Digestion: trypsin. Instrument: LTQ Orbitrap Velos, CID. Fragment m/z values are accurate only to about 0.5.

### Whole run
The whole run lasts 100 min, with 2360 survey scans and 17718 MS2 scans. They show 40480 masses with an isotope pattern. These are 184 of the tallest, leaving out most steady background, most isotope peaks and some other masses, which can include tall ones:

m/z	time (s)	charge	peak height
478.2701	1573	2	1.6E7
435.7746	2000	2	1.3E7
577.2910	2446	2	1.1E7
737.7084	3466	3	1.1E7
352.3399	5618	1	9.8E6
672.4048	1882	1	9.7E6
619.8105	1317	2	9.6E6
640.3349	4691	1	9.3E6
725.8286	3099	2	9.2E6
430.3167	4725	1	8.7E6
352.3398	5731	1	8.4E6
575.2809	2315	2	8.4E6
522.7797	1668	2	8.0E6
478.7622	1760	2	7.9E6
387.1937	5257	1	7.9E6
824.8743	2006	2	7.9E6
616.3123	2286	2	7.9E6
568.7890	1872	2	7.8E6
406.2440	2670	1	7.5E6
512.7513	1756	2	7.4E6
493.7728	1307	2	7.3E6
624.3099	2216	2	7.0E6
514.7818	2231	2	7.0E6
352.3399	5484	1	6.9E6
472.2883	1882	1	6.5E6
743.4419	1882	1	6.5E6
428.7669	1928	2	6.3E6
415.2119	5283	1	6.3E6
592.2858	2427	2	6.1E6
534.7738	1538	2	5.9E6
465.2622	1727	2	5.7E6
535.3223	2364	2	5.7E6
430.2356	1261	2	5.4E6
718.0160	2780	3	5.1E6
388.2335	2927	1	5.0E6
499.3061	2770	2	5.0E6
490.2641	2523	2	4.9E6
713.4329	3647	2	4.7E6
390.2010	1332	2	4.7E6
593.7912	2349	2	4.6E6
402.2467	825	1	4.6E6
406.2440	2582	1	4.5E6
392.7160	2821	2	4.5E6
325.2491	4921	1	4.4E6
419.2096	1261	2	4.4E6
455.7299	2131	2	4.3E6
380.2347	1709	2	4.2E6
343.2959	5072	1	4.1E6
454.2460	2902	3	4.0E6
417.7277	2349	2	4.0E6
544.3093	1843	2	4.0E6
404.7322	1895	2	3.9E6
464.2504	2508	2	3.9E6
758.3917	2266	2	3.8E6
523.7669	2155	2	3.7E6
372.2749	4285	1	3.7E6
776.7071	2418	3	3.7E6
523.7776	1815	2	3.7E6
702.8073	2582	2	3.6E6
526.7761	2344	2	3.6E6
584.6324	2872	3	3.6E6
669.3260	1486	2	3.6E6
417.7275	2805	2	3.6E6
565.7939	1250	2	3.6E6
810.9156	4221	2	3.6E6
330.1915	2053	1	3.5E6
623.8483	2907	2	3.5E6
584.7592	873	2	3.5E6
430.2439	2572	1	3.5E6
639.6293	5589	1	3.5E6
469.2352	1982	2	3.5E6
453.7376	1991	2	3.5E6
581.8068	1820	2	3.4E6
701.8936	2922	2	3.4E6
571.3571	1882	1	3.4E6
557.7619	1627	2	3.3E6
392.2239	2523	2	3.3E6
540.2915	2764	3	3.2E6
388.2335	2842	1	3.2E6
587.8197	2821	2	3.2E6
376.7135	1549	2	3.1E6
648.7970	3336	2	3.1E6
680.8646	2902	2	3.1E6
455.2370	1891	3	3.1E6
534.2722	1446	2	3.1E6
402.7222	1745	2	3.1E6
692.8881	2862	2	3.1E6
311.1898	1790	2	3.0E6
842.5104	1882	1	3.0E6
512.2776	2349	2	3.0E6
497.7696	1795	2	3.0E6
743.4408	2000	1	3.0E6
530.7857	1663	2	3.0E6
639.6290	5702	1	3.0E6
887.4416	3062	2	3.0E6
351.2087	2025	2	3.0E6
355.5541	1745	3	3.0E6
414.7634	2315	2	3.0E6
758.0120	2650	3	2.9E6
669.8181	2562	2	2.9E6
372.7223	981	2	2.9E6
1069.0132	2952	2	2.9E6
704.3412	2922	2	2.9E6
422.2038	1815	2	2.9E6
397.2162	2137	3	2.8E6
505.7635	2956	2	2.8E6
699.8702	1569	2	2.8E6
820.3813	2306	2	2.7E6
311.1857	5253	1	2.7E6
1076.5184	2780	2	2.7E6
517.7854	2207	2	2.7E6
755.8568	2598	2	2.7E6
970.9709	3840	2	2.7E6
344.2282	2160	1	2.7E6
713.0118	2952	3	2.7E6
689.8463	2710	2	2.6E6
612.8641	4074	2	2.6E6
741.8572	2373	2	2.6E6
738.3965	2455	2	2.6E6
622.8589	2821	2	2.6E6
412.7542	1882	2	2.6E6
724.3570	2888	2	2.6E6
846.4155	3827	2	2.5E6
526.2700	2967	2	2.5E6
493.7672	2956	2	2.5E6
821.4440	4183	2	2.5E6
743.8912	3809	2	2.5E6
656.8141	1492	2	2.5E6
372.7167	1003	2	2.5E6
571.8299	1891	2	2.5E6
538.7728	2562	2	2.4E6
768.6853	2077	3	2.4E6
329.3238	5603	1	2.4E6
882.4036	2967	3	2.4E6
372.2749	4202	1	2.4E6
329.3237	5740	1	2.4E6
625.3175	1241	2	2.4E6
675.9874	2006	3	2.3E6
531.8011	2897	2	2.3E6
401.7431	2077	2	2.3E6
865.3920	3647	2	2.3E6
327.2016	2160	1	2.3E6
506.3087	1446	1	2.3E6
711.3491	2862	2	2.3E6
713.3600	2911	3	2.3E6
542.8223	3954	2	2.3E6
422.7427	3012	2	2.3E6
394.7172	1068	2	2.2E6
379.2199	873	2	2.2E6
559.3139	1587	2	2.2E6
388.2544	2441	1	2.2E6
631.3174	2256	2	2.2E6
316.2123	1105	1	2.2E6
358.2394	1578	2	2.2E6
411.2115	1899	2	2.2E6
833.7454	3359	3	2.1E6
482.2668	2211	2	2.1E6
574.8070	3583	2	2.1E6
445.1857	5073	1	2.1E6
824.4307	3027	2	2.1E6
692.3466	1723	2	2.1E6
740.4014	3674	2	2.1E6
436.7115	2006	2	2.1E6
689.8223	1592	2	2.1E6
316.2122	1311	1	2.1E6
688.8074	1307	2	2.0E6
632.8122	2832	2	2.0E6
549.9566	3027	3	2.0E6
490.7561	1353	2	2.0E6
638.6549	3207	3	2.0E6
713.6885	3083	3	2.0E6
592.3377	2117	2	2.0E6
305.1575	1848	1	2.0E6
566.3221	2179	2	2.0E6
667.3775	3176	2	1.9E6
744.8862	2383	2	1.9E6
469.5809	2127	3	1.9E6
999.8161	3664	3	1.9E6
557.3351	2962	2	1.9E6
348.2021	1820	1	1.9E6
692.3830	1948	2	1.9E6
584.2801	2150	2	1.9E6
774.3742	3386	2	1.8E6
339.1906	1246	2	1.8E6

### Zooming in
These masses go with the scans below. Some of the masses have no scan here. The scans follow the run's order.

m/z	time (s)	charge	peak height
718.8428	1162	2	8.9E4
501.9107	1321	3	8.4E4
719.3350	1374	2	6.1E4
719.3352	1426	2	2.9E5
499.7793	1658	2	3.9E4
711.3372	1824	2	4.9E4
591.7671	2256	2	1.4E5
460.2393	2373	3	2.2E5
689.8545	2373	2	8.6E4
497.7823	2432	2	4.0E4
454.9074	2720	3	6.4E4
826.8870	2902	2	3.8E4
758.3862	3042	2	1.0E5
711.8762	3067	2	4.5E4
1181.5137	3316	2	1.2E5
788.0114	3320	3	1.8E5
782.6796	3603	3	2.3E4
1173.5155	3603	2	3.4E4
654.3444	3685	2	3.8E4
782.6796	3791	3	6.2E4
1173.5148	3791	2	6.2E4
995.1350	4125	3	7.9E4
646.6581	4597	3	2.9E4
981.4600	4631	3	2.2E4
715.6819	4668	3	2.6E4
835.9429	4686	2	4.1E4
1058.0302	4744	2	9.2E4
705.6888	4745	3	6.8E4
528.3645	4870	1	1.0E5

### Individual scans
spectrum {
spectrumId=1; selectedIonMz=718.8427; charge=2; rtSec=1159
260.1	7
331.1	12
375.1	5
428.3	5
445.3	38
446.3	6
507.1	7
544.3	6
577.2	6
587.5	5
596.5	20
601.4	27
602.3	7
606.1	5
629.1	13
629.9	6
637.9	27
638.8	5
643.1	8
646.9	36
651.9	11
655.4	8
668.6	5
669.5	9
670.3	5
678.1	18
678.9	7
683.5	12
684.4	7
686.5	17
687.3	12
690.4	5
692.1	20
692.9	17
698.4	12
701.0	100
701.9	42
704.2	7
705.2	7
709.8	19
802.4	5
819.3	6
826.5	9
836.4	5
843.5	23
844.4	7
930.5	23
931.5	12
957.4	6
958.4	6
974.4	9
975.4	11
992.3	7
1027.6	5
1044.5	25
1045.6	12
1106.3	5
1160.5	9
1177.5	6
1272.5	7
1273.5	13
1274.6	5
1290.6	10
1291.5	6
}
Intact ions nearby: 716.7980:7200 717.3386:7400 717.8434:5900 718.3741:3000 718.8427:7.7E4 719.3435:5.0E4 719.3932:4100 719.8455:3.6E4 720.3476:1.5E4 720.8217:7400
Annotated peaks: 260.1 y2, 331.1 y3, 445.3 y4, 544.3 y5, 601.4 y6, 843.5 y8, 930.5 y9, 1044.5 y10, 596.5 y11 2+, 646.9 y12 2+, 690.4 y13 2+, 507.1 b5, 836.4 b8, 992.3 b10, 1106.3 b11, 1177.5 b12, 1290.6 b13, 428.3 y4-NH3, 698.4 y7-NH3, 826.5 y8-NH3, 1027.6 y10-NH3, 637.9 y12-H2O 2+, 375.1 b4-H2O, 577.2 b6-NH3, 704.2 b7-H2O, 819.3 b8-NH3, 974.4 b10-H2O, 975.4 b10-NH3, 1160.5 b12-NH3, 1272.5 b13-H2O, 1273.5 b13-NH3, 709.8 parent-H2O 2+, 446.3 y4 13C, 602.3 y6 13C, 844.4 y8 13C, 931.5 y9 13C, 1045.6 y10 13C, 1291.5 b13 13C
ID: GSTM[+15.9949]NSQNGVNALK
Est. probability: 0.99

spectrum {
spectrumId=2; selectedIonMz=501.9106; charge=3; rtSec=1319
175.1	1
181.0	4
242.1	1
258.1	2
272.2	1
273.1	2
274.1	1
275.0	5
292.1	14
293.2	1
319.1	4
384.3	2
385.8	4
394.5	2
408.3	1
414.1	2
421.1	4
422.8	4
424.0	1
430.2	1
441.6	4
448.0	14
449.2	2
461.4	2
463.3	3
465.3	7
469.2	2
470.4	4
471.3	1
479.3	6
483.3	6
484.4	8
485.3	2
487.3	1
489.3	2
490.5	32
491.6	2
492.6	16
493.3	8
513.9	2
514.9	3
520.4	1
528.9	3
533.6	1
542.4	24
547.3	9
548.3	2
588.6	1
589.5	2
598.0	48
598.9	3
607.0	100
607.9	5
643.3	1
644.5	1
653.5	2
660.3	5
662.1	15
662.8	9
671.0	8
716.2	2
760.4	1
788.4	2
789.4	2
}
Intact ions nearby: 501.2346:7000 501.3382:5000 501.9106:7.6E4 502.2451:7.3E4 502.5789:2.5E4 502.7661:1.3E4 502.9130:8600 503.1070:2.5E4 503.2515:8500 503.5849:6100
Annotated peaks: 319.1 y3, 448.0 y4, 547.3 y5, 660.3 y6, 788.4 y7, 463.3 y8 2+, 513.9 y9 2+, 542.4 y10 2+, 607.0 y11 2+, 671.0 y12 2+, 292.1 b2, 421.1 b3, 422.8 b7 2+, 479.3 b8 2+, 528.9 b9 2+, 598.0 y11-H2O 2+, 275.0 b2-NH3, 662.1 y12-H2O 2+ or y12-NH3 2+, 449.2 y4 13C, 548.3 y5 13C
ID: YQEGTHQLVESGR
Est. probability: 0.99

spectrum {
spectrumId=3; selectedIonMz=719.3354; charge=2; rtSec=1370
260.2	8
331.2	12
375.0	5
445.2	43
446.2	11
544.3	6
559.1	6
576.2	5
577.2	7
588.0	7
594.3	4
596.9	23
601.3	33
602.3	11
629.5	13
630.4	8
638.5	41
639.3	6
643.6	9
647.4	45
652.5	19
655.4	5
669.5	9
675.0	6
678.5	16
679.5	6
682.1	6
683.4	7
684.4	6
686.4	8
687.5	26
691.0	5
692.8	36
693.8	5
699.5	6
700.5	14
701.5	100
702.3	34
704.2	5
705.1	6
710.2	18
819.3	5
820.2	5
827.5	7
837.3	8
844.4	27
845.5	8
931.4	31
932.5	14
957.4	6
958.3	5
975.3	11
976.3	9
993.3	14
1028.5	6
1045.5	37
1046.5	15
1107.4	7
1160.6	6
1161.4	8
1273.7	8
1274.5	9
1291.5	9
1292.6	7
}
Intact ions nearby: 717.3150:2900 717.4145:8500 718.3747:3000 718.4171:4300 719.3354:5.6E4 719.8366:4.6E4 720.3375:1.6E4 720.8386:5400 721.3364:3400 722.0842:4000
Against scan 1, this peptide measures about 0.99 Da heavier. The peaks in common include that scan's y2, y3, y4, y5, y6, y11 2+ and y12 2+.
Annotated peaks: 260.2 y2, 331.2 y3, 445.2 y4, 544.3 y5, 601.3 y6, 844.4 y8, 931.4 y9, 1045.5 y10, 596.9 y11 2+, 647.4 y12 2+, 691.0 y13 2+, 837.3 b8, 993.3 b10, 1107.4 b11, 1291.5 b13, 1028.5 y10-NH3, 638.5 y12-H2O 2+, 375.0 b4-H2O, 576.2 b6-H2O, 577.2 b6-NH3, 704.2 b7-H2O, 705.1 b7-NH3, 819.3 b8-H2O, 975.3 b10-H2O, 1161.4 b12-NH3, 1274.5 b13-NH3, 710.2 parent-H2O 2+, 446.2 y4 13C, 602.3 y6 13C, 845.5 y8 13C, 932.5 y9 13C, 1046.5 y10 13C, 1292.6 b13 13C
ID: GSTM[+15.9949]NSQN[+0.9840]GVNALK
Est. probability: 0.98

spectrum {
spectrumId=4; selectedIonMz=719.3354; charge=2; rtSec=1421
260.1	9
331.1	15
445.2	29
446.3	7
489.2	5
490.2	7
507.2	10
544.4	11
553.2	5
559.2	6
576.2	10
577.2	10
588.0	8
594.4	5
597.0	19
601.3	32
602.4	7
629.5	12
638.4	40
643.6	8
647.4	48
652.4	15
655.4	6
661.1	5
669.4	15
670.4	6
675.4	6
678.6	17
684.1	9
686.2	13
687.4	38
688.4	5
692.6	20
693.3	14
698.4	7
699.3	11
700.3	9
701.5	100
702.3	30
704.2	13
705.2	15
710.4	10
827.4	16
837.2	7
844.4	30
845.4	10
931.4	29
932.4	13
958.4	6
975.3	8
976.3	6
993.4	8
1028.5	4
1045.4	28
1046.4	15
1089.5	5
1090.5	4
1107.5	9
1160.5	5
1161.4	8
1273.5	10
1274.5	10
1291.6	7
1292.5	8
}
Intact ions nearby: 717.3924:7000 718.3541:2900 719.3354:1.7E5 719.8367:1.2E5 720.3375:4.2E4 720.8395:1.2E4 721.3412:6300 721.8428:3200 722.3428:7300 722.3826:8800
Same precursor as scan 3. Shared peaks include that scan's y4, y5, y6, y8, y9, y10, y11 2+ and y12 2+.
Annotated peaks: 260.1 y2, 331.1 y3, 445.2 y4, 544.4 y5, 601.3 y6, 844.4 y8, 931.4 y9, 1045.4 y10, 597.0 y11 2+, 647.4 y12 2+, 507.2 b5, 837.2 b8, 993.4 b10, 1107.5 b11, 1291.6 b13, 699.3 y7-NH3, 827.4 y8-NH3, 1028.5 y10-NH3, 638.4 y12-H2O 2+, 489.2 b5-H2O, 490.2 b5-NH3, 576.2 b6-H2O, 577.2 b6-NH3, 704.2 b7-H2O, 705.2 b7-NH3, 975.3 b10-H2O, 1089.5 b11-H2O, 1160.5 b12-H2O, 1161.4 b12-NH3, 1273.5 b13-H2O, 1274.5 b13-NH3, 710.4 parent-H2O 2+, 446.3 y4 13C, 602.4 y6 13C, 845.4 y8 13C, 932.4 y9 13C, 1046.4 y10 13C
ID: GSTM[+15.9949]NSQN[+0.9840]GVNALK
Est. probability: 0.98

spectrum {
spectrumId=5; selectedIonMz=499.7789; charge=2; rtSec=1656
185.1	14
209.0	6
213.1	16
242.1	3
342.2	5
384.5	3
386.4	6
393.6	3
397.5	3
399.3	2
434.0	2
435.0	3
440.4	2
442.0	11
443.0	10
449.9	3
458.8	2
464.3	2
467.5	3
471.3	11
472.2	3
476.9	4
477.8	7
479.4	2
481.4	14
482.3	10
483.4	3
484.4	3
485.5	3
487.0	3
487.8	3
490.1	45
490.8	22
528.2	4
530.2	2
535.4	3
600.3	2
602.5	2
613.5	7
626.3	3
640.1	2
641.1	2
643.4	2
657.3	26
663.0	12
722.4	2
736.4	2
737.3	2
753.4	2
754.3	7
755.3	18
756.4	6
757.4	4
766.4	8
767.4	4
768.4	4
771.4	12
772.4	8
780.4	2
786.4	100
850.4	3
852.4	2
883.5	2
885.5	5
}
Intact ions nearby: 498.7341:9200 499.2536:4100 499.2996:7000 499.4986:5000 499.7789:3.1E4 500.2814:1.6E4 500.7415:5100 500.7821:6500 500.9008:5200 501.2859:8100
Annotated peaks: 471.3 y4, 600.3 y5, 657.3 y6, 786.4 y7, 885.5 y8, 213.1 b2, 342.2 b3, 399.3 b4, 528.2 b5, 852.4 b8, 242.1 y2-H2O, 722.4 b7-NH3, 185.1 a2, 490.8 parent-H2O 2+, 472.2 y4 13C
ID: IVEGEPNLK
Est. probability: 0.95

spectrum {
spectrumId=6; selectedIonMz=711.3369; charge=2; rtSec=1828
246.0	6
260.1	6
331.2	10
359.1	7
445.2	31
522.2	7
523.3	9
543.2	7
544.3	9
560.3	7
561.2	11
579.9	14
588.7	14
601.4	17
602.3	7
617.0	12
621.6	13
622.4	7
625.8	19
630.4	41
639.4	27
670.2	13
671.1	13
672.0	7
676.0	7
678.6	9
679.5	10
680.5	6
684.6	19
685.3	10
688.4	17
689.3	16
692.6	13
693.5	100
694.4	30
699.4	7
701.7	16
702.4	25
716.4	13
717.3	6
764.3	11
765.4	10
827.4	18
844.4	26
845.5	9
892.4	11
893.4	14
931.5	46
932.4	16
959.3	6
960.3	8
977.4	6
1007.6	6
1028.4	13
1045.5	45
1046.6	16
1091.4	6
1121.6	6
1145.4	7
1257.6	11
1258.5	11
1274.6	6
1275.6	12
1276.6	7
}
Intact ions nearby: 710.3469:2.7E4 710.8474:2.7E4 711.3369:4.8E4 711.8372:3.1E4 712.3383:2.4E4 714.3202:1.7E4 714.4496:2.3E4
Relative to scan 3, this peptide measures about 16.00 Da lighter. Recurring here: that scan's y2, y3, y4, y5, y6, y8, y9 and y10. Moved by the same mass, divided by the ion's charge: scan 3's b10 to 977.4, b11 to 1091.4, b13 to 1275.6, y11 2+ to 588.7, y12 2+ to 639.4.
Annotated peaks: 260.1 y2, 331.2 y3, 445.2 y4, 544.3 y5, 601.4 y6, 716.4 y7, 844.4 y8, 931.5 y9, 1045.5 y10, 523.3 y10 2+, 588.7 y11 2+, 639.4 y12 2+, 246.0 b3, 977.4 b10, 1091.4 b11, 1275.6 b13, 699.4 y7-NH3, 827.4 y8-NH3, 1028.4 y10-NH3, 579.9 y11-H2O 2+, 630.4 y12-H2O 2+, 359.1 b4-H2O, 561.2 b6-NH3, 959.3 b10-H2O, 960.3 b10-NH3, 1145.4 b12-NH3, 1257.6 b13-H2O, 702.4 parent-H2O 2+, 602.3 y6 13C, 717.3 y7 13C, 845.5 y8 13C, 932.4 y9 13C, 1046.6 y10 13C, 1276.6 b13 13C
ID: GSTMNSQN[+0.9840]GVNALK
Est. probability: 0.95

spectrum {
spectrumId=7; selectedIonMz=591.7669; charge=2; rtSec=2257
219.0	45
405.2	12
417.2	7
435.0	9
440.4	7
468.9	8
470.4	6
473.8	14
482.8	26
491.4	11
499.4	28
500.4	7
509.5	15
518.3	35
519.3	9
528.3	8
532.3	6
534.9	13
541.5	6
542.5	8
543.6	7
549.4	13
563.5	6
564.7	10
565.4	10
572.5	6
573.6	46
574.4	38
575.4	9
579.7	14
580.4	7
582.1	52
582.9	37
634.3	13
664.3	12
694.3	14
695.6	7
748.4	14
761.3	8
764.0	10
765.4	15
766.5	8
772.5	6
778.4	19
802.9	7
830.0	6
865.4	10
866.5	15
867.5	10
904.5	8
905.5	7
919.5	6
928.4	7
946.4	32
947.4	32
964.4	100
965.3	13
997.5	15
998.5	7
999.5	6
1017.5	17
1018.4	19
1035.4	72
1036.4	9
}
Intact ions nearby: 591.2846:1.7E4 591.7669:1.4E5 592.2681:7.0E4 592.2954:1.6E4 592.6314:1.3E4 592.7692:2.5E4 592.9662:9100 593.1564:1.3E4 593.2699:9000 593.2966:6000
Annotated peaks: 219.0 y2, 405.2 y4, 634.3 y6, 748.4 y7, 549.4 b5, 664.3 b6, 778.4 b7, 865.4 b8, 964.4 b9, 1035.4 b10, 417.2 b4-H2O, 532.3 b5-NH3, 761.3 b7-NH3, 946.4 b9-H2O, 1017.5 b10-H2O, 1018.4 b10-NH3, 965.3 b9 13C, 1036.4 b10 13C
ID: VSTFNDNSVAE
Est. probability: 0.99

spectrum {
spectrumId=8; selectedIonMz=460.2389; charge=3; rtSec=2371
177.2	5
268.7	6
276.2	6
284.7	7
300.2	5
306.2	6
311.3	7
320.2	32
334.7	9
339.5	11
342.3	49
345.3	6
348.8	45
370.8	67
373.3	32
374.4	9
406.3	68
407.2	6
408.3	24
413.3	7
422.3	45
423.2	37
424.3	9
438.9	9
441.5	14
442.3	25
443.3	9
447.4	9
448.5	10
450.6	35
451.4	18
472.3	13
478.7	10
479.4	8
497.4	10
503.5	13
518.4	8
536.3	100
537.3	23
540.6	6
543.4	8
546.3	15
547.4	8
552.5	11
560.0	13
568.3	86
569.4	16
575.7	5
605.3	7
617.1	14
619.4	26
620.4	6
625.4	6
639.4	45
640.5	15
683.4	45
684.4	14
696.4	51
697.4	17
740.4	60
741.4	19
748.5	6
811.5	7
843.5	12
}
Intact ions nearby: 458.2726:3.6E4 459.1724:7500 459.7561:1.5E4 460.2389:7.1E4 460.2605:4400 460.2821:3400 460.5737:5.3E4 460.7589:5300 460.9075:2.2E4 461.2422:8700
Annotated peaks: 276.2 y2, 423.2 y3, 536.3 y4, 268.7 y4 2+, 683.4 y5, 342.3 y5 2+, 740.4 y6, 370.8 y6 2+, 811.5 y7, 406.3 y7 2+, 497.4 b5, 568.3 b6, 284.7 b6 2+, 639.4 b7, 320.2 b7 2+, 696.4 b8, 348.8 b8 2+, 843.5 b9, 422.3 b9 2+, 478.7 b10 2+, 552.5 b11 2+, 617.1 b12 2+, 311.3 b7-H2O 2+, 413.3 b9-H2O 2+, 543.4 b11-H2O 2+, 424.3 y3 13C, 537.3 y4 13C, 569.4 b6 13C, 640.5 b7 13C, 684.4 y5 13C, 697.4 b8 13C, 741.4 y6 13C
ID: DGKPVAAGFLM[+15.9949]EK
Est. probability: 0.99

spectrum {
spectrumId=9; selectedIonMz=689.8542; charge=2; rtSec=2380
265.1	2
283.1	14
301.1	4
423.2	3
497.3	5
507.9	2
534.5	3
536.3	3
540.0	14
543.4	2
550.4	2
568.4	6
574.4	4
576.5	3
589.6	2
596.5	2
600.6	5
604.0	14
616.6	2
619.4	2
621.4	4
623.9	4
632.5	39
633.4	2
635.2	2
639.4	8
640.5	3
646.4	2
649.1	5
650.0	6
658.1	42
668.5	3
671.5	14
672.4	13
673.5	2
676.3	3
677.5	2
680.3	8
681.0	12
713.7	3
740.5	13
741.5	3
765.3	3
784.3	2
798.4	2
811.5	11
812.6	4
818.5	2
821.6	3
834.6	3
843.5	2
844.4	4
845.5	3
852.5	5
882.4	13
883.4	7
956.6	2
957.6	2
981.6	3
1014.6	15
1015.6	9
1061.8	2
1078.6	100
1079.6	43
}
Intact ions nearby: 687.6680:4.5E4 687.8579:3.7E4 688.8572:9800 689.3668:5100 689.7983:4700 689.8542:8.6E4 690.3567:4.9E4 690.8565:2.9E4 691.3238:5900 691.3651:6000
The same neutral mass as scan 8, at another charge and at about the same time. The peaks in common include that scan's b5, b6, b7, b9, y3, y4, y6 and y7.
Annotated peaks: 423.2 y3, 536.3 y4, 740.5 y6, 811.5 y7, 882.4 y8, 981.6 y9, 1078.6 y10, 540.0 y10 2+, 604.0 y11 2+, 632.5 y12 2+, 301.1 b3, 497.3 b5, 568.4 b6, 639.4 b7, 843.5 b9, 956.6 b10, 283.1 b3-H2O, 550.4 b6-H2O, 621.4 b7-H2O, 681.0 parent-H2O 2+, 640.5 b7 13C, 741.5 y6 13C, 812.6 y7 13C, 883.4 y8 13C, 1079.6 y10 13C
ID: DGKPVAAGFLM[+15.9949]EK
Est. probability: 0.99

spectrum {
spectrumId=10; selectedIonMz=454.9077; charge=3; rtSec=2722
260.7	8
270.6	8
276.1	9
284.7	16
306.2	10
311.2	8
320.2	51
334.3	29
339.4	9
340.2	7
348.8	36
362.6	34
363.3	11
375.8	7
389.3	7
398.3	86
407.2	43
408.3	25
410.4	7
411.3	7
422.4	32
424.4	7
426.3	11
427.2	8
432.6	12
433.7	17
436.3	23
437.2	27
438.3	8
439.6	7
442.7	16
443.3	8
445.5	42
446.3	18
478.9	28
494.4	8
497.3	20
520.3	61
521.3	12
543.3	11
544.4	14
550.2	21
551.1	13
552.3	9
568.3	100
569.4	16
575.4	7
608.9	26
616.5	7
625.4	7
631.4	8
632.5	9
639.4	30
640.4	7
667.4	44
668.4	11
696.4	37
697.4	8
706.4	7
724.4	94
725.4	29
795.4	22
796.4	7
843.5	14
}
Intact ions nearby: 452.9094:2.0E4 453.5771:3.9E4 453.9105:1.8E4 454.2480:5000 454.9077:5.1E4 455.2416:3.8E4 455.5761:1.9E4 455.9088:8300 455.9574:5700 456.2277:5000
Against scan 9, this peptide measures about 15.99 Da lighter. Shared peaks include scan 9's b5, b6, b7 and b9. Shifted by that mass: scan 9's y3 to 407.2, y4 to 520.3, y6 to 724.4, y7 to 795.4.
Annotated peaks: 276.1 y2, 407.2 y3, 520.3 y4, 260.7 y4 2+, 667.4 y5, 334.3 y5 2+, 724.4 y6, 362.6 y6 2+, 795.4 y7, 433.7 y8 2+, 497.3 b5, 568.3 b6, 284.7 b6 2+, 639.4 b7, 320.2 b7 2+, 696.4 b8, 348.8 b8 2+, 843.5 b9, 422.4 b9 2+, 478.9 b10 2+, 544.4 b11 2+, 608.9 b12 2+, 706.4 y6-H2O, 311.2 b7-H2O 2+, 398.3 y7 2+ or b4, 521.3 y4 13C, 569.4 b6 13C, 640.4 b7 13C, 668.4 y5 13C, 697.4 b8 13C, 725.4 y6 13C, 796.4 y7 13C
ID: DGKPVAAGFLMEK
Est. probability: 0.99

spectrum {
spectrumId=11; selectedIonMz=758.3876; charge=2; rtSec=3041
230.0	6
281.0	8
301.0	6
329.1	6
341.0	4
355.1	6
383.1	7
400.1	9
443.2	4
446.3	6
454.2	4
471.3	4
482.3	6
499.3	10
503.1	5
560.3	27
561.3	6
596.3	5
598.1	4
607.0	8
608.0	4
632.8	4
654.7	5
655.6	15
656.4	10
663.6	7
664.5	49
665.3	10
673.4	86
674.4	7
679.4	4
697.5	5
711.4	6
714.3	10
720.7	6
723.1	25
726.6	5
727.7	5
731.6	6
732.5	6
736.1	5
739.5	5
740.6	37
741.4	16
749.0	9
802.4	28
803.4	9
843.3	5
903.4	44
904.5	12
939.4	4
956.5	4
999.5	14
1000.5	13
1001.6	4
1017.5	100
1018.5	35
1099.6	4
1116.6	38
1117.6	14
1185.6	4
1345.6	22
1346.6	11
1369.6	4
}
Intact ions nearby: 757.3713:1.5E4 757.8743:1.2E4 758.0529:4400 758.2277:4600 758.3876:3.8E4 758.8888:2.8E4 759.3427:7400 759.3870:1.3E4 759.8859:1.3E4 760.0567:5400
Annotated peaks: 446.3 y4, 560.3 y5, 802.4 y7, 903.4 y8, 1017.5 y9, 1116.6 y10, 1345.6 y12, 723.1 y13 2+, 400.1 b4, 499.3 b5, 714.3 b7, 843.3 b8, 956.5 b9, 1185.6 b11, 1369.6 b13, 999.5 y9-H2O, 1099.6 y10-NH3, 664.5 y12-H2O 2+, 383.1 b4-NH3, 482.3 b5-NH3, 596.3 b6-NH3, 939.4 b9-NH3, 471.3 a5, 673.4 y6 or y12 2+, 561.3 y5 13C, 803.4 y7 13C, 904.5 y8 13C, 1018.5 y9 13C, 1117.6 y10 13C, 1346.6 y12 13C
ID: AVN[+0.9840]NVNTEINDALK
Est. probability: 0.55
Alternatives: AVNN[+0.9840]VNTEINDALK (0.45)

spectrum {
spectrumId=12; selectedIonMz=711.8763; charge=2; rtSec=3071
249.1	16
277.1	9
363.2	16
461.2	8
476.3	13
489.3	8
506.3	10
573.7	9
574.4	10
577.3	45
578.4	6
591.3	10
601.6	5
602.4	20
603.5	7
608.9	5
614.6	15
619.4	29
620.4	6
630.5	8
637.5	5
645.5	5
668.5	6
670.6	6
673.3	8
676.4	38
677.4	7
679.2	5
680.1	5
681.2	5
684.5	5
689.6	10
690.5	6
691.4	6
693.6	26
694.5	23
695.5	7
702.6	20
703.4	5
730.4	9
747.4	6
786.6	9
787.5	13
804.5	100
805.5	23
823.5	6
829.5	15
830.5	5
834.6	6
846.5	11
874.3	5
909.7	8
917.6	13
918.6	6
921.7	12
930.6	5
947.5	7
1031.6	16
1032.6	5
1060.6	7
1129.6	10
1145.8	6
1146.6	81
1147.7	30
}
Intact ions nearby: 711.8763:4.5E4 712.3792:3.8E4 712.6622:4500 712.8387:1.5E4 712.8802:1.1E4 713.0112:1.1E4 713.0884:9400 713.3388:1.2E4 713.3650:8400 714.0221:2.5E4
Annotated peaks: 363.2 y3, 476.3 y4, 577.3 y5, 676.4 y6, 804.5 y7, 917.6 y8, 1031.6 y9, 1146.6 y10, 630.5 y11 2+, 277.1 b2, 506.3 b4, 619.4 b5, 747.4 b6, 846.5 b7, 947.5 b8, 1060.6 b9, 786.6 y7-H2O, 787.5 y7-NH3, 489.3 b4-NH3, 602.4 b5-NH3, 730.4 b6-NH3, 829.5 b7-NH3, 930.6 b8-NH3, 249.1 a2, 591.3 a5, 1129.6 b10-H2O or y10-NH3, 578.4 y5 13C, 603.5 b5-NH3 13C, 620.4 b5 13C, 677.4 y6 13C, 805.5 y7 13C, 830.5 b7-NH3 13C, 918.6 y8 13C
ID: YIDNIQVTLSEK
Est. probability: 0.99

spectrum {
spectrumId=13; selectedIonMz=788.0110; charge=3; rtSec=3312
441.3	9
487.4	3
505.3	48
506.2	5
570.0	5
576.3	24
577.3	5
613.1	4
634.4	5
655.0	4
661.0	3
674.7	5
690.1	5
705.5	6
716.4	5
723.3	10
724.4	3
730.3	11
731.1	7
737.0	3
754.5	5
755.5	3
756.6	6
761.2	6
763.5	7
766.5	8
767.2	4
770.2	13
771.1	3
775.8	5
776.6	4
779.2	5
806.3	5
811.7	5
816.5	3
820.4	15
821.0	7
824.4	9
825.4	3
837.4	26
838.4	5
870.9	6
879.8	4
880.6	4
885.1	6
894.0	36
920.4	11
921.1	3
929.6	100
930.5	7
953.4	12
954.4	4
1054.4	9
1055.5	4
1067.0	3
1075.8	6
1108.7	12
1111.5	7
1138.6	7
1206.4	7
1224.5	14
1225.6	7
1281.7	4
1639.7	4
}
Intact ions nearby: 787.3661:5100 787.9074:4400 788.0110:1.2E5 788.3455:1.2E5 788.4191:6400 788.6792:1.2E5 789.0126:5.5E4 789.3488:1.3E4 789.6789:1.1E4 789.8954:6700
Annotated peaks: 505.3 y4, 576.3 y5, 723.3 y6, 837.4 y8, 1138.6 y11, 570.0 y11 2+, 655.0 y13 2+, 770.2 y15 2+, 824.4 b7, 1054.4 b9, 1111.5 b10, 1224.5 b11, 1281.7 b12, 1639.7 b16, 894.0 b17 2+, 929.6 b18 2+, 1108.7 b21 2+, 806.3 b7-H2O, 754.5 b14-H2O 2+, 920.4 b18-H2O 2+, 820.4 b16 2+ or y8-NH3, 953.4 b8 or y18 2+, 506.2 y4 13C, 577.3 y5 13C, 724.4 y6 13C, 825.4 b7 13C, 838.4 y8 13C, 1055.5 b9 13C, 1225.6 b11 13C
ID: VLEDM[+15.9949]GYETGLGDEGGFAPNM[+15.9949]K
Est. probability: 0.99

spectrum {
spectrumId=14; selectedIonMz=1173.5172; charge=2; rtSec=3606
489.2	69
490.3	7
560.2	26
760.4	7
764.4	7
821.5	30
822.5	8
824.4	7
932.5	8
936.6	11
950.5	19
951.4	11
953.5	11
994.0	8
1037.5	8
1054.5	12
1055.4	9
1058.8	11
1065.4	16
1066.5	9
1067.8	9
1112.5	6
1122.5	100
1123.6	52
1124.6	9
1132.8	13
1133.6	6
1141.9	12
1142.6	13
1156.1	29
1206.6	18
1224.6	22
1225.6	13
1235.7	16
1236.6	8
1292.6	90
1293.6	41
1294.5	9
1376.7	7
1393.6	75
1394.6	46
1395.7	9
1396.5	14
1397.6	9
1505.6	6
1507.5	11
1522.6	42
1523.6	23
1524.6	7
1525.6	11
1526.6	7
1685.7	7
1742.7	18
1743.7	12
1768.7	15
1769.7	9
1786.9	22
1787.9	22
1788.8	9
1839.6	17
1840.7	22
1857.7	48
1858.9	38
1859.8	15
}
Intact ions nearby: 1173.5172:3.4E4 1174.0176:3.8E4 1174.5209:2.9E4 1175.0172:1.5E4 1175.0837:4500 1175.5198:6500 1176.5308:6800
Against scan 13, this peptide measures about 15.99 Da lighter. Shared peaks include that scan's b7, b9 and b11. Shifted by that mass: that scan's y4 to 489.2, y5 to 560.2, y8 to 821.5, y11 to 1122.5.
Annotated peaks: 489.2 y4, 560.2 y5, 764.4 y7, 821.5 y8, 950.5 y9, 1065.4 y10, 1122.5 y11, 1235.7 y12, 1292.6 y13, 1393.6 y14, 1522.6 y15, 1685.7 y16, 1742.7 y17, 824.4 b7, 953.5 b8, 1054.5 b9, 1224.6 b11, 1396.5 b13, 1525.6 b14, 1786.9 b17, 1857.7 b18, 932.5 y9-H2O, 1376.7 y14-NH3, 1505.6 y15-NH3, 936.6 y18-H2O 2+, 994.0 y19-H2O 2+, 1037.5 b9-NH3, 1206.6 b11-H2O, 1768.7 b17-H2O, 490.3 y4 13C, 822.5 y8 13C, 951.4 y9 13C, 1055.4 b9 13C, 1066.5 y10 13C, 1123.6 y11 13C, 1225.6 b11 13C, 1236.6 y12 13C, 1293.6 y13 13C, 1394.6 y14 13C, 1397.6 b13 13C, 1523.6 y15 13C, 1526.6 b14 13C, 1743.7 y17 13C, 1769.7 b17-H2O 13C, 1787.9 b17 13C, 1858.9 b18 13C
ID: VLEDM[+15.9949]GYETGLGDEGGFAPNMK
Est. probability: 0.99

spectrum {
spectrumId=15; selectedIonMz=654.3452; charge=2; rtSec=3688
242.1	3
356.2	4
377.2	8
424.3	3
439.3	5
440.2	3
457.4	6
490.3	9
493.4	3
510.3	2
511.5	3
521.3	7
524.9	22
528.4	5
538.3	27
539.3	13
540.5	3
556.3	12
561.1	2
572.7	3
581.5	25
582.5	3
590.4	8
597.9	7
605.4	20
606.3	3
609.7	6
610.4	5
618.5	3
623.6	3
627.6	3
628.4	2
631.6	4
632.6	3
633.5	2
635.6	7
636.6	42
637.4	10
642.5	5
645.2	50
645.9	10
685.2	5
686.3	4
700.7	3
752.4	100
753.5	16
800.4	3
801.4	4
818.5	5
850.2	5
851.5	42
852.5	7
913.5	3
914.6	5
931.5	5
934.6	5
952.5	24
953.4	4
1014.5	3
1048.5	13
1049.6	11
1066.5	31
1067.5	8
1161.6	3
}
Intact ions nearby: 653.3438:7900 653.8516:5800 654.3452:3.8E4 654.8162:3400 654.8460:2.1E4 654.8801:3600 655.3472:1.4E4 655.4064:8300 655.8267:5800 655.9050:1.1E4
Annotated peaks: 377.2 y3, 490.3 y4, 605.4 y5, 752.4 y6, 851.5 y7, 952.5 y8, 1066.5 y9, 590.4 y10 2+, 242.1 b3, 356.2 b4, 457.4 b5, 556.3 b6, 818.5 b8, 931.5 b9, 934.6 y8-H2O, 1048.5 y9-H2O, 524.9 y9-H2O 2+, 581.5 y10-H2O 2+, 439.3 b5-H2O, 538.3 b6-H2O, 800.4 b8-H2O, 801.4 b8-NH3, 913.5 b9-H2O, 914.6 b9-NH3, 1014.5 b10-H2O, 528.4 a6, 645.2 parent-H2O 2+, 606.3 y5 13C, 753.5 y6 13C, 852.5 y7 13C, 953.4 y8 13C, 1067.5 y9 13C
ID: AGINTVFDLTEK
Est. probability: 0.99

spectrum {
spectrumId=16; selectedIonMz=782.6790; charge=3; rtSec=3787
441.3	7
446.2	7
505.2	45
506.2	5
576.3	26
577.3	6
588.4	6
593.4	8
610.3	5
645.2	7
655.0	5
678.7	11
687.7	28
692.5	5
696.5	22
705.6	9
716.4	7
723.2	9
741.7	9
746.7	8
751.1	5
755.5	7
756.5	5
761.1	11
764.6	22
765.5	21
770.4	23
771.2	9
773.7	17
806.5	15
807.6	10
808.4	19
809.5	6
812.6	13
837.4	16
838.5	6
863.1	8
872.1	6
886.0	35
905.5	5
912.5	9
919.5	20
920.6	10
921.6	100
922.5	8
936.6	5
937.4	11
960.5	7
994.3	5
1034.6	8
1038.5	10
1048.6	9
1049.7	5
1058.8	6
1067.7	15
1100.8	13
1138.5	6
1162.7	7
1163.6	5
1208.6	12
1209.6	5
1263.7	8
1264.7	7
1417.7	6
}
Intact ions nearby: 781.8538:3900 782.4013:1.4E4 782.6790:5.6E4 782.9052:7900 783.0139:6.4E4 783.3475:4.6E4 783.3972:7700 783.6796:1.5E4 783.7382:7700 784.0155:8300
Against scan 13, this peptide measures about 16.00 Da lighter. Shared peaks include that scan's y4, y5, y6, y8, y11 and y13 2+. Moved by the same mass, divided by the ion's charge: that scan's b7 to 808.4, b9 to 1038.5, b11 to 1208.6, b17 2+ to 886.0, b18 2+ to 921.6.
Annotated peaks: 505.2 y4, 576.3 y5, 723.2 y6, 837.4 y8, 1138.5 y11, 655.0 y13 2+, 705.6 y14 2+, 1067.7 y20 2+, 588.4 b5, 645.2 b6, 808.4 b7, 937.4 b8, 1038.5 b9, 1208.6 b11, 755.5 b14 2+, 812.6 b16 2+, 886.0 b17 2+, 921.6 b18 2+, 1100.8 b21 2+, 696.5 y14-H2O 2+, 912.5 b18-H2O 2+, 506.2 y4 13C, 577.3 y5 13C, 809.5 b7 13C, 838.5 y8 13C, 1209.6 b11 13C
ID: VLEDMGYETGLGDEGGFAPNM[+15.9949]K
Est. probability: 0.99

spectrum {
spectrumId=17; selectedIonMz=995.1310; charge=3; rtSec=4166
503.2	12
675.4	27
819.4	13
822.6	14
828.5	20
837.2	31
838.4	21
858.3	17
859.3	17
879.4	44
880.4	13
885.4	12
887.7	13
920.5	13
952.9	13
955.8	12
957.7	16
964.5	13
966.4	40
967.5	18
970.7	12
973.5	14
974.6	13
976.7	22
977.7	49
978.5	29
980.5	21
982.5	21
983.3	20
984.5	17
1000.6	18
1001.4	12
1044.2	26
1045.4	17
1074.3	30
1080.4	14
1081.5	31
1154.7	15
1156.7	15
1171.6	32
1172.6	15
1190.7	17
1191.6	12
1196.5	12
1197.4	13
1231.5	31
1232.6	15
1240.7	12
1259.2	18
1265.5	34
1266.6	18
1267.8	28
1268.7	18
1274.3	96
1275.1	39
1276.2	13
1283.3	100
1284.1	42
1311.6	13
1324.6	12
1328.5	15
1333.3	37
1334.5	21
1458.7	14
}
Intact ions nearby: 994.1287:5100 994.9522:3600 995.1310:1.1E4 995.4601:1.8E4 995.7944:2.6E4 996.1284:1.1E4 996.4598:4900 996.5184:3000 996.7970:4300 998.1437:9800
Annotated peaks: 503.2 y5, 675.4 y7, 879.4 y9, 980.5 y10, 1196.5 y12, 887.7 y17 2+, 1000.6 y19 2+, 1074.3 y20 2+, 1283.3 y24 2+, 1311.6 b12, 1458.7 b13, 1190.7 b22 2+, 1333.3 b25 2+, 819.4 b8-H2O, 966.4 b9-H2O, 885.4 b16-H2O 2+, 1044.2 b19-H2O 2+, 1267.8 b24-H2O 2+, 828.5 b15-H2O 2+ or y16-NH3 2+, 837.2 y16 2+ or b15 2+, 1081.5 y11 or b10, 880.4 y9 13C, 967.5 b9-H2O 13C
ID: YGVVPSYAM[+15.9949]PETFNTNDTTGFATALGDK
Est. probability: 0.99

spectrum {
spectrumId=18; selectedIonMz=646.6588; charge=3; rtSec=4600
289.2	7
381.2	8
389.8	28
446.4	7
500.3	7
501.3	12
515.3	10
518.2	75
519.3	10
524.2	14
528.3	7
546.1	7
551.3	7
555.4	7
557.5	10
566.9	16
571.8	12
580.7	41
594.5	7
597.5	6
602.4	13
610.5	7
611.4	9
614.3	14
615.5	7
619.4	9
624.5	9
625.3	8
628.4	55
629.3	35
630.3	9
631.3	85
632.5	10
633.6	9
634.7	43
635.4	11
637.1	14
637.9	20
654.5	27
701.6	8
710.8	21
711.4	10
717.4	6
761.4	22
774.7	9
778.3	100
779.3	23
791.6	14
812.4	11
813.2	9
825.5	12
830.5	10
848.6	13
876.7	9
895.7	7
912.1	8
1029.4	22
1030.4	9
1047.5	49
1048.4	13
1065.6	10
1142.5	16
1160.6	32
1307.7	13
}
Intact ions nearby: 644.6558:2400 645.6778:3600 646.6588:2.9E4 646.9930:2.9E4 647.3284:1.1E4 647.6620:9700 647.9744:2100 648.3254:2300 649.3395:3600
Annotated peaks: 289.2 y2, 518.2 y4, 631.3 y5, 778.3 y6, 389.8 y6 2+, 446.4 y7 2+, 717.4 y12 2+, 848.6 y14 2+, 1047.5 b9, 524.2 b9 2+, 1160.6 b10, 580.7 b10 2+, 1307.7 b11, 654.5 b11 2+, 710.8 b12 2+, 825.5 b14 2+, 500.3 y4-H2O, 501.3 y4-NH3, 614.3 y5-NH3, 761.4 y6-NH3, 515.3 b9-H2O 2+, 571.8 b10-H2O 2+, 519.3 y4 13C, 615.5 y5-NH3 13C, 632.5 y5 13C, 779.3 y6 13C, 1048.4 b9 13C
ID: ELFDKDLDAIFINDNR
Est. probability: 0.99

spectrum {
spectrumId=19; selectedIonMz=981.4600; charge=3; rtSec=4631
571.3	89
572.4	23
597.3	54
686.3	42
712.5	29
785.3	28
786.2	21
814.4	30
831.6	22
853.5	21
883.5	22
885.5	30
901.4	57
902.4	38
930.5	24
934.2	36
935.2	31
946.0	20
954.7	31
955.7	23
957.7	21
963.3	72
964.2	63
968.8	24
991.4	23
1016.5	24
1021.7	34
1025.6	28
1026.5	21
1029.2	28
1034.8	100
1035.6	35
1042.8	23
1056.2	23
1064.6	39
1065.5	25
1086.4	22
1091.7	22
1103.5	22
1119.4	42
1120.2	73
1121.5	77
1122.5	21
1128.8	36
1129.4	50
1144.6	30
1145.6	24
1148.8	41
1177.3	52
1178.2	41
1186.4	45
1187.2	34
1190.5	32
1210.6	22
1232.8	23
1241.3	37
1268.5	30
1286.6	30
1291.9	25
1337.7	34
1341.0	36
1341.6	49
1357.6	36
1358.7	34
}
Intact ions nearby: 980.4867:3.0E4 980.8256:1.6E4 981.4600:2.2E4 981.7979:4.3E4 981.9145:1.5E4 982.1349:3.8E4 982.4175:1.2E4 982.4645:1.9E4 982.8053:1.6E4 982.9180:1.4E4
Annotated peaks: 571.3 y5, 686.3 y6, 901.4 y8, 1064.6 y9, 1121.5 y10, 1268.5 y11, 814.4 b8, 885.5 b9, 1016.5 b10, 1144.6 b11, 1286.6 b13, 1357.6 b14, 1021.7 b20 2+, 1129.4 b22 2+, 1186.4 b23 2+, 1291.9 b25 2+, 1341.6 b26 2+, 883.5 y8-H2O, 1103.5 y10-H2O, 572.4 y5 13C, 902.4 y8 13C, 1065.5 y9 13C, 1122.5 y10 13C, 1145.6 b11 13C, 1358.7 b14 13C
ID: VTAEEVNAAMQAAATESFGYNTDPIVSR
Est. probability: 0.90

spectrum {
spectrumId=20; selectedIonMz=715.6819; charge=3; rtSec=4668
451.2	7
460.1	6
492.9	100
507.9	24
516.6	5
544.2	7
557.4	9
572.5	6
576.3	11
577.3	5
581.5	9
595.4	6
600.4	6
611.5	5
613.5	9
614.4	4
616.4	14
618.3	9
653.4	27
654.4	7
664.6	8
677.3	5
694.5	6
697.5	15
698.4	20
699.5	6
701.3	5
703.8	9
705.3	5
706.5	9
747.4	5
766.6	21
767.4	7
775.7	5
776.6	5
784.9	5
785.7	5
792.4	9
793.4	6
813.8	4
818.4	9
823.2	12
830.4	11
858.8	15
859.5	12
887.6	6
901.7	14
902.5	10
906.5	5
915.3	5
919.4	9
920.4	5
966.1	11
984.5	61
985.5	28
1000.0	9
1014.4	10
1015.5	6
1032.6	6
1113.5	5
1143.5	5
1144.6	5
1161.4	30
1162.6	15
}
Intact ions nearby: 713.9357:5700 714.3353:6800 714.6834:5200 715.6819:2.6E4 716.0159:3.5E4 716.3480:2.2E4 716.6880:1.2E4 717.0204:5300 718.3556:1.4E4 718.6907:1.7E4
Annotated peaks: 451.2 y3, 595.4 y5, 1113.5 y10, 557.4 y10 2+, 966.1 y17 2+, 701.3 b6, 919.4 b8, 1032.6 b9, 705.3 y6-H2O, 1014.4 b9-H2O, 507.9 b9-H2O 2+, 653.4 b12-H2O 2+, 920.4 b8 13C
ID: DVVSWNAM[+15.9949]IAGYVQSGRFE
Est. probability: 0.85

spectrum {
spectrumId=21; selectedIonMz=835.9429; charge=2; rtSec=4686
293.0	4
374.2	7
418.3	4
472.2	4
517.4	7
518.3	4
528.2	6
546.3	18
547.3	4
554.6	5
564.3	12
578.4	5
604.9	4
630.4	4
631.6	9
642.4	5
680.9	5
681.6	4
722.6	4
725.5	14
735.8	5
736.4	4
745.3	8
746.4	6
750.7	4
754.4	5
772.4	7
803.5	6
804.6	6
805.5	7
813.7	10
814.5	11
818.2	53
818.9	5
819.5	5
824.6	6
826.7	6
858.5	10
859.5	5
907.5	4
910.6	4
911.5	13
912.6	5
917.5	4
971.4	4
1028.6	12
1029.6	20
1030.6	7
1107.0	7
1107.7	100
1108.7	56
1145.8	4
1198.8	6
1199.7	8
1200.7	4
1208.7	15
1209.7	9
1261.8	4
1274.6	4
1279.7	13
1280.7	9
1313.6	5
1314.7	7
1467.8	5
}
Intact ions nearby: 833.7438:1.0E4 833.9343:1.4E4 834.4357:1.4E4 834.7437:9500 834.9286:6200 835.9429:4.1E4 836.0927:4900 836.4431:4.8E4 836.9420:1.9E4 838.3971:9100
Annotated peaks: 578.4 y5, 725.5 y6, 824.6 y7, 911.5 y8, 1107.7 y10, 1208.7 y11, 604.9 y11 2+, 1279.7 y12, 564.3 b5, 1467.8 b13, 1261.8 y12-H2O, 631.6 y12-H2O 2+, 374.2 b3-H2O, 546.3 b5-H2O, 819.5 a8, 912.6 y8 13C, 1108.7 y10 13C, 1209.7 y11 13C, 1280.7 y12 13C
ID: EYVATPVSVFFNIGK
Est. probability: 0.99

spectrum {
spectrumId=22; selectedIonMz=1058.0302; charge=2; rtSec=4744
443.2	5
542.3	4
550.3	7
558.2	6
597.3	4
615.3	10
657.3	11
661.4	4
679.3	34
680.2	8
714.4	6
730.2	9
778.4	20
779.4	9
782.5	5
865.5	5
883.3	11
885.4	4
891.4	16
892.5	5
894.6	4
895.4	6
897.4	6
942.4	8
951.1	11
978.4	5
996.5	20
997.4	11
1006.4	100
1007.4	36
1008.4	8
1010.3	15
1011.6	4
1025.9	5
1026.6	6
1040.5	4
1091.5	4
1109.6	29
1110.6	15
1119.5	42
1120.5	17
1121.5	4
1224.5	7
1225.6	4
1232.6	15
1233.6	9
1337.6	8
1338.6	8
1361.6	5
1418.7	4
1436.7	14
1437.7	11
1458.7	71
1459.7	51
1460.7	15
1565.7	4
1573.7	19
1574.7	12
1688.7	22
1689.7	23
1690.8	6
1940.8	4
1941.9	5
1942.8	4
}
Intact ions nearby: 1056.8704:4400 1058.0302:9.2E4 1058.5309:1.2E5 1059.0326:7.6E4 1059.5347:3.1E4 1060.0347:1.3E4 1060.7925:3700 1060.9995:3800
Annotated peaks: 550.3 y4, 679.3 y5, 778.4 y6, 891.4 y7, 1006.4 y8, 1119.5 y9, 1232.6 y10, 1361.6 y11, 1458.7 y12, 730.2 y12 2+, 1573.7 y13, 1688.7 y14, 894.6 y15 2+, 951.1 y16 2+, 542.3 b5, 657.3 b6, 883.3 b8, 996.5 b9, 1109.6 b10, 1224.5 b11, 1337.6 b12, 1436.7 b13, 1565.7 b14, 1940.8 b17, 661.4 y5-H2O, 885.4 y15-H2O 2+, 865.5 b8-H2O, 978.4 b9-H2O, 1091.5 b10-H2O, 1418.7 b13-H2O, 680.2 y5 13C, 779.4 y6 13C, 892.5 y7 13C, 997.4 b9 13C, 1007.4 y8 13C, 1110.6 b10 13C, 1120.5 y9 13C, 1225.6 b11 13C, 1233.6 y10 13C, 1338.6 b12 13C, 1437.7 b13 13C, 1459.7 y12 13C, 1574.7 y13 13C, 1689.7 y14 13C, 1941.9 b17 13C
ID: VDLVDDPELIDLVEM[+15.9949]EVR
Est. probability: 0.99

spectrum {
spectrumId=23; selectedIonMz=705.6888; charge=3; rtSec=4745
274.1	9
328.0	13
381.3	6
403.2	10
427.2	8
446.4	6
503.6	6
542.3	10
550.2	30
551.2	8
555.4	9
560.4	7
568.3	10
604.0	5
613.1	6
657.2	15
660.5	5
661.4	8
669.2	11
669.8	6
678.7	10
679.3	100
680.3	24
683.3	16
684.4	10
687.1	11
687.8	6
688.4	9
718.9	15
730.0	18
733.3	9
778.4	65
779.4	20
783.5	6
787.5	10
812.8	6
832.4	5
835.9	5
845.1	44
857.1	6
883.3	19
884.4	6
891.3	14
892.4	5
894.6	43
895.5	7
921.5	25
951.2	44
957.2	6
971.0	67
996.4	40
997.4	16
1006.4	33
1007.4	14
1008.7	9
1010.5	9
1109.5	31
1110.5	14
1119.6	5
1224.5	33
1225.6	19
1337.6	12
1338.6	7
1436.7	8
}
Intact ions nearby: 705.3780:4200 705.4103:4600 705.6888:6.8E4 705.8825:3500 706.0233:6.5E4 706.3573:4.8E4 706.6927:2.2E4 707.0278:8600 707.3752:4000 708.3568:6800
The same neutral mass as scan 22, at another charge and at about the same time. Shared peaks include scan 22's y5, y6, y7, y8, y9, y12 2+, y15 2+ and y16 2+.
Annotated peaks: 274.1 y2, 403.2 y3, 550.2 y4, 679.3 y5, 778.4 y6, 891.3 y7, 446.4 y7 2+, 1006.4 y8, 503.6 y8 2+, 1119.6 y9, 560.4 y9 2+, 730.0 y12 2+, 787.5 y13 2+, 845.1 y14 2+, 894.6 y15 2+, 951.2 y16 2+, 1008.7 y17 2+, 328.0 b3, 427.2 b4, 542.3 b5, 657.2 b6, 883.3 b8, 996.4 b9, 1109.5 b10, 555.4 b10 2+, 1224.5 b11, 1337.6 b12, 669.2 b12 2+, 1436.7 b13, 718.9 b13 2+, 783.5 b14 2+, 857.1 b15 2+, 921.5 b16 2+, 971.0 b17 2+, 835.9 y14-H2O 2+, 551.2 y4 13C, 680.3 y5 13C, 779.4 y6 13C, 884.4 b8 13C, 892.4 y7 13C, 997.4 b9 13C, 1007.4 y8 13C, 1110.5 b10 13C, 1225.6 b11 13C, 1338.6 b12 13C
ID: VDLVDDPELIDLVEM[+15.9949]EVR
Est. probability: 0.99

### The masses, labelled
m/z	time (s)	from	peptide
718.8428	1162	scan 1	GSTM[+15.9949]NSQNGVNALK
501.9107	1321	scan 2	YQEGTHQLVESGR
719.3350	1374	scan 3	GSTM[+15.9949]NSQN[+0.9840]GVNALK
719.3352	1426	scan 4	GSTM[+15.9949]NSQN[+0.9840]GVNALK
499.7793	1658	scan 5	IVEGEPNLK
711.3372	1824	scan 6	GSTMNSQN[+0.9840]GVNALK
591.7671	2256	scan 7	VSTFNDNSVAE
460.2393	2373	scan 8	DGKPVAAGFLM[+15.9949]EK
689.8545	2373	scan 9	DGKPVAAGFLM[+15.9949]EK
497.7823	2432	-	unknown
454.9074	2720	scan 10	DGKPVAAGFLMEK
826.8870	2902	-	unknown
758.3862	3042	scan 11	AVN[+0.9840]NVNTEINDALK (site uncertain)
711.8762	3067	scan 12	YIDNIQVTLSEK
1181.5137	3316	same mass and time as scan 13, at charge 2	VLEDM[+15.9949]GYETGLGDEGGFAPNM[+15.9949]K
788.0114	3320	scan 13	VLEDM[+15.9949]GYETGLGDEGGFAPNM[+15.9949]K
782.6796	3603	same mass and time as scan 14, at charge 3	VLEDM[+15.9949]GYETGLGDEGGFAPNMK
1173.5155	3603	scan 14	VLEDM[+15.9949]GYETGLGDEGGFAPNMK
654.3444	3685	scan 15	AGINTVFDLTEK
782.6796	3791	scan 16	VLEDMGYETGLGDEGGFAPNM[+15.9949]K
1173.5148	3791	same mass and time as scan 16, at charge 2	VLEDMGYETGLGDEGGFAPNM[+15.9949]K
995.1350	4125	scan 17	YGVVPSYAM[+15.9949]PETFNTNDTTGFATALGDK
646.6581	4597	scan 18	ELFDKDLDAIFINDNR
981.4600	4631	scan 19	VTAEEVNAAMQAAATESFGYNTDPIVSR
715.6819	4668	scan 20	DVVSWNAM[+15.9949]IAGYVQSGRFE
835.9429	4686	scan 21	EYVATPVSVFFNIGK
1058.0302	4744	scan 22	VDLVDDPELIDLVEM[+15.9949]EVR
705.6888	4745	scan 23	VDLVDDPELIDLVEM[+15.9949]EVR
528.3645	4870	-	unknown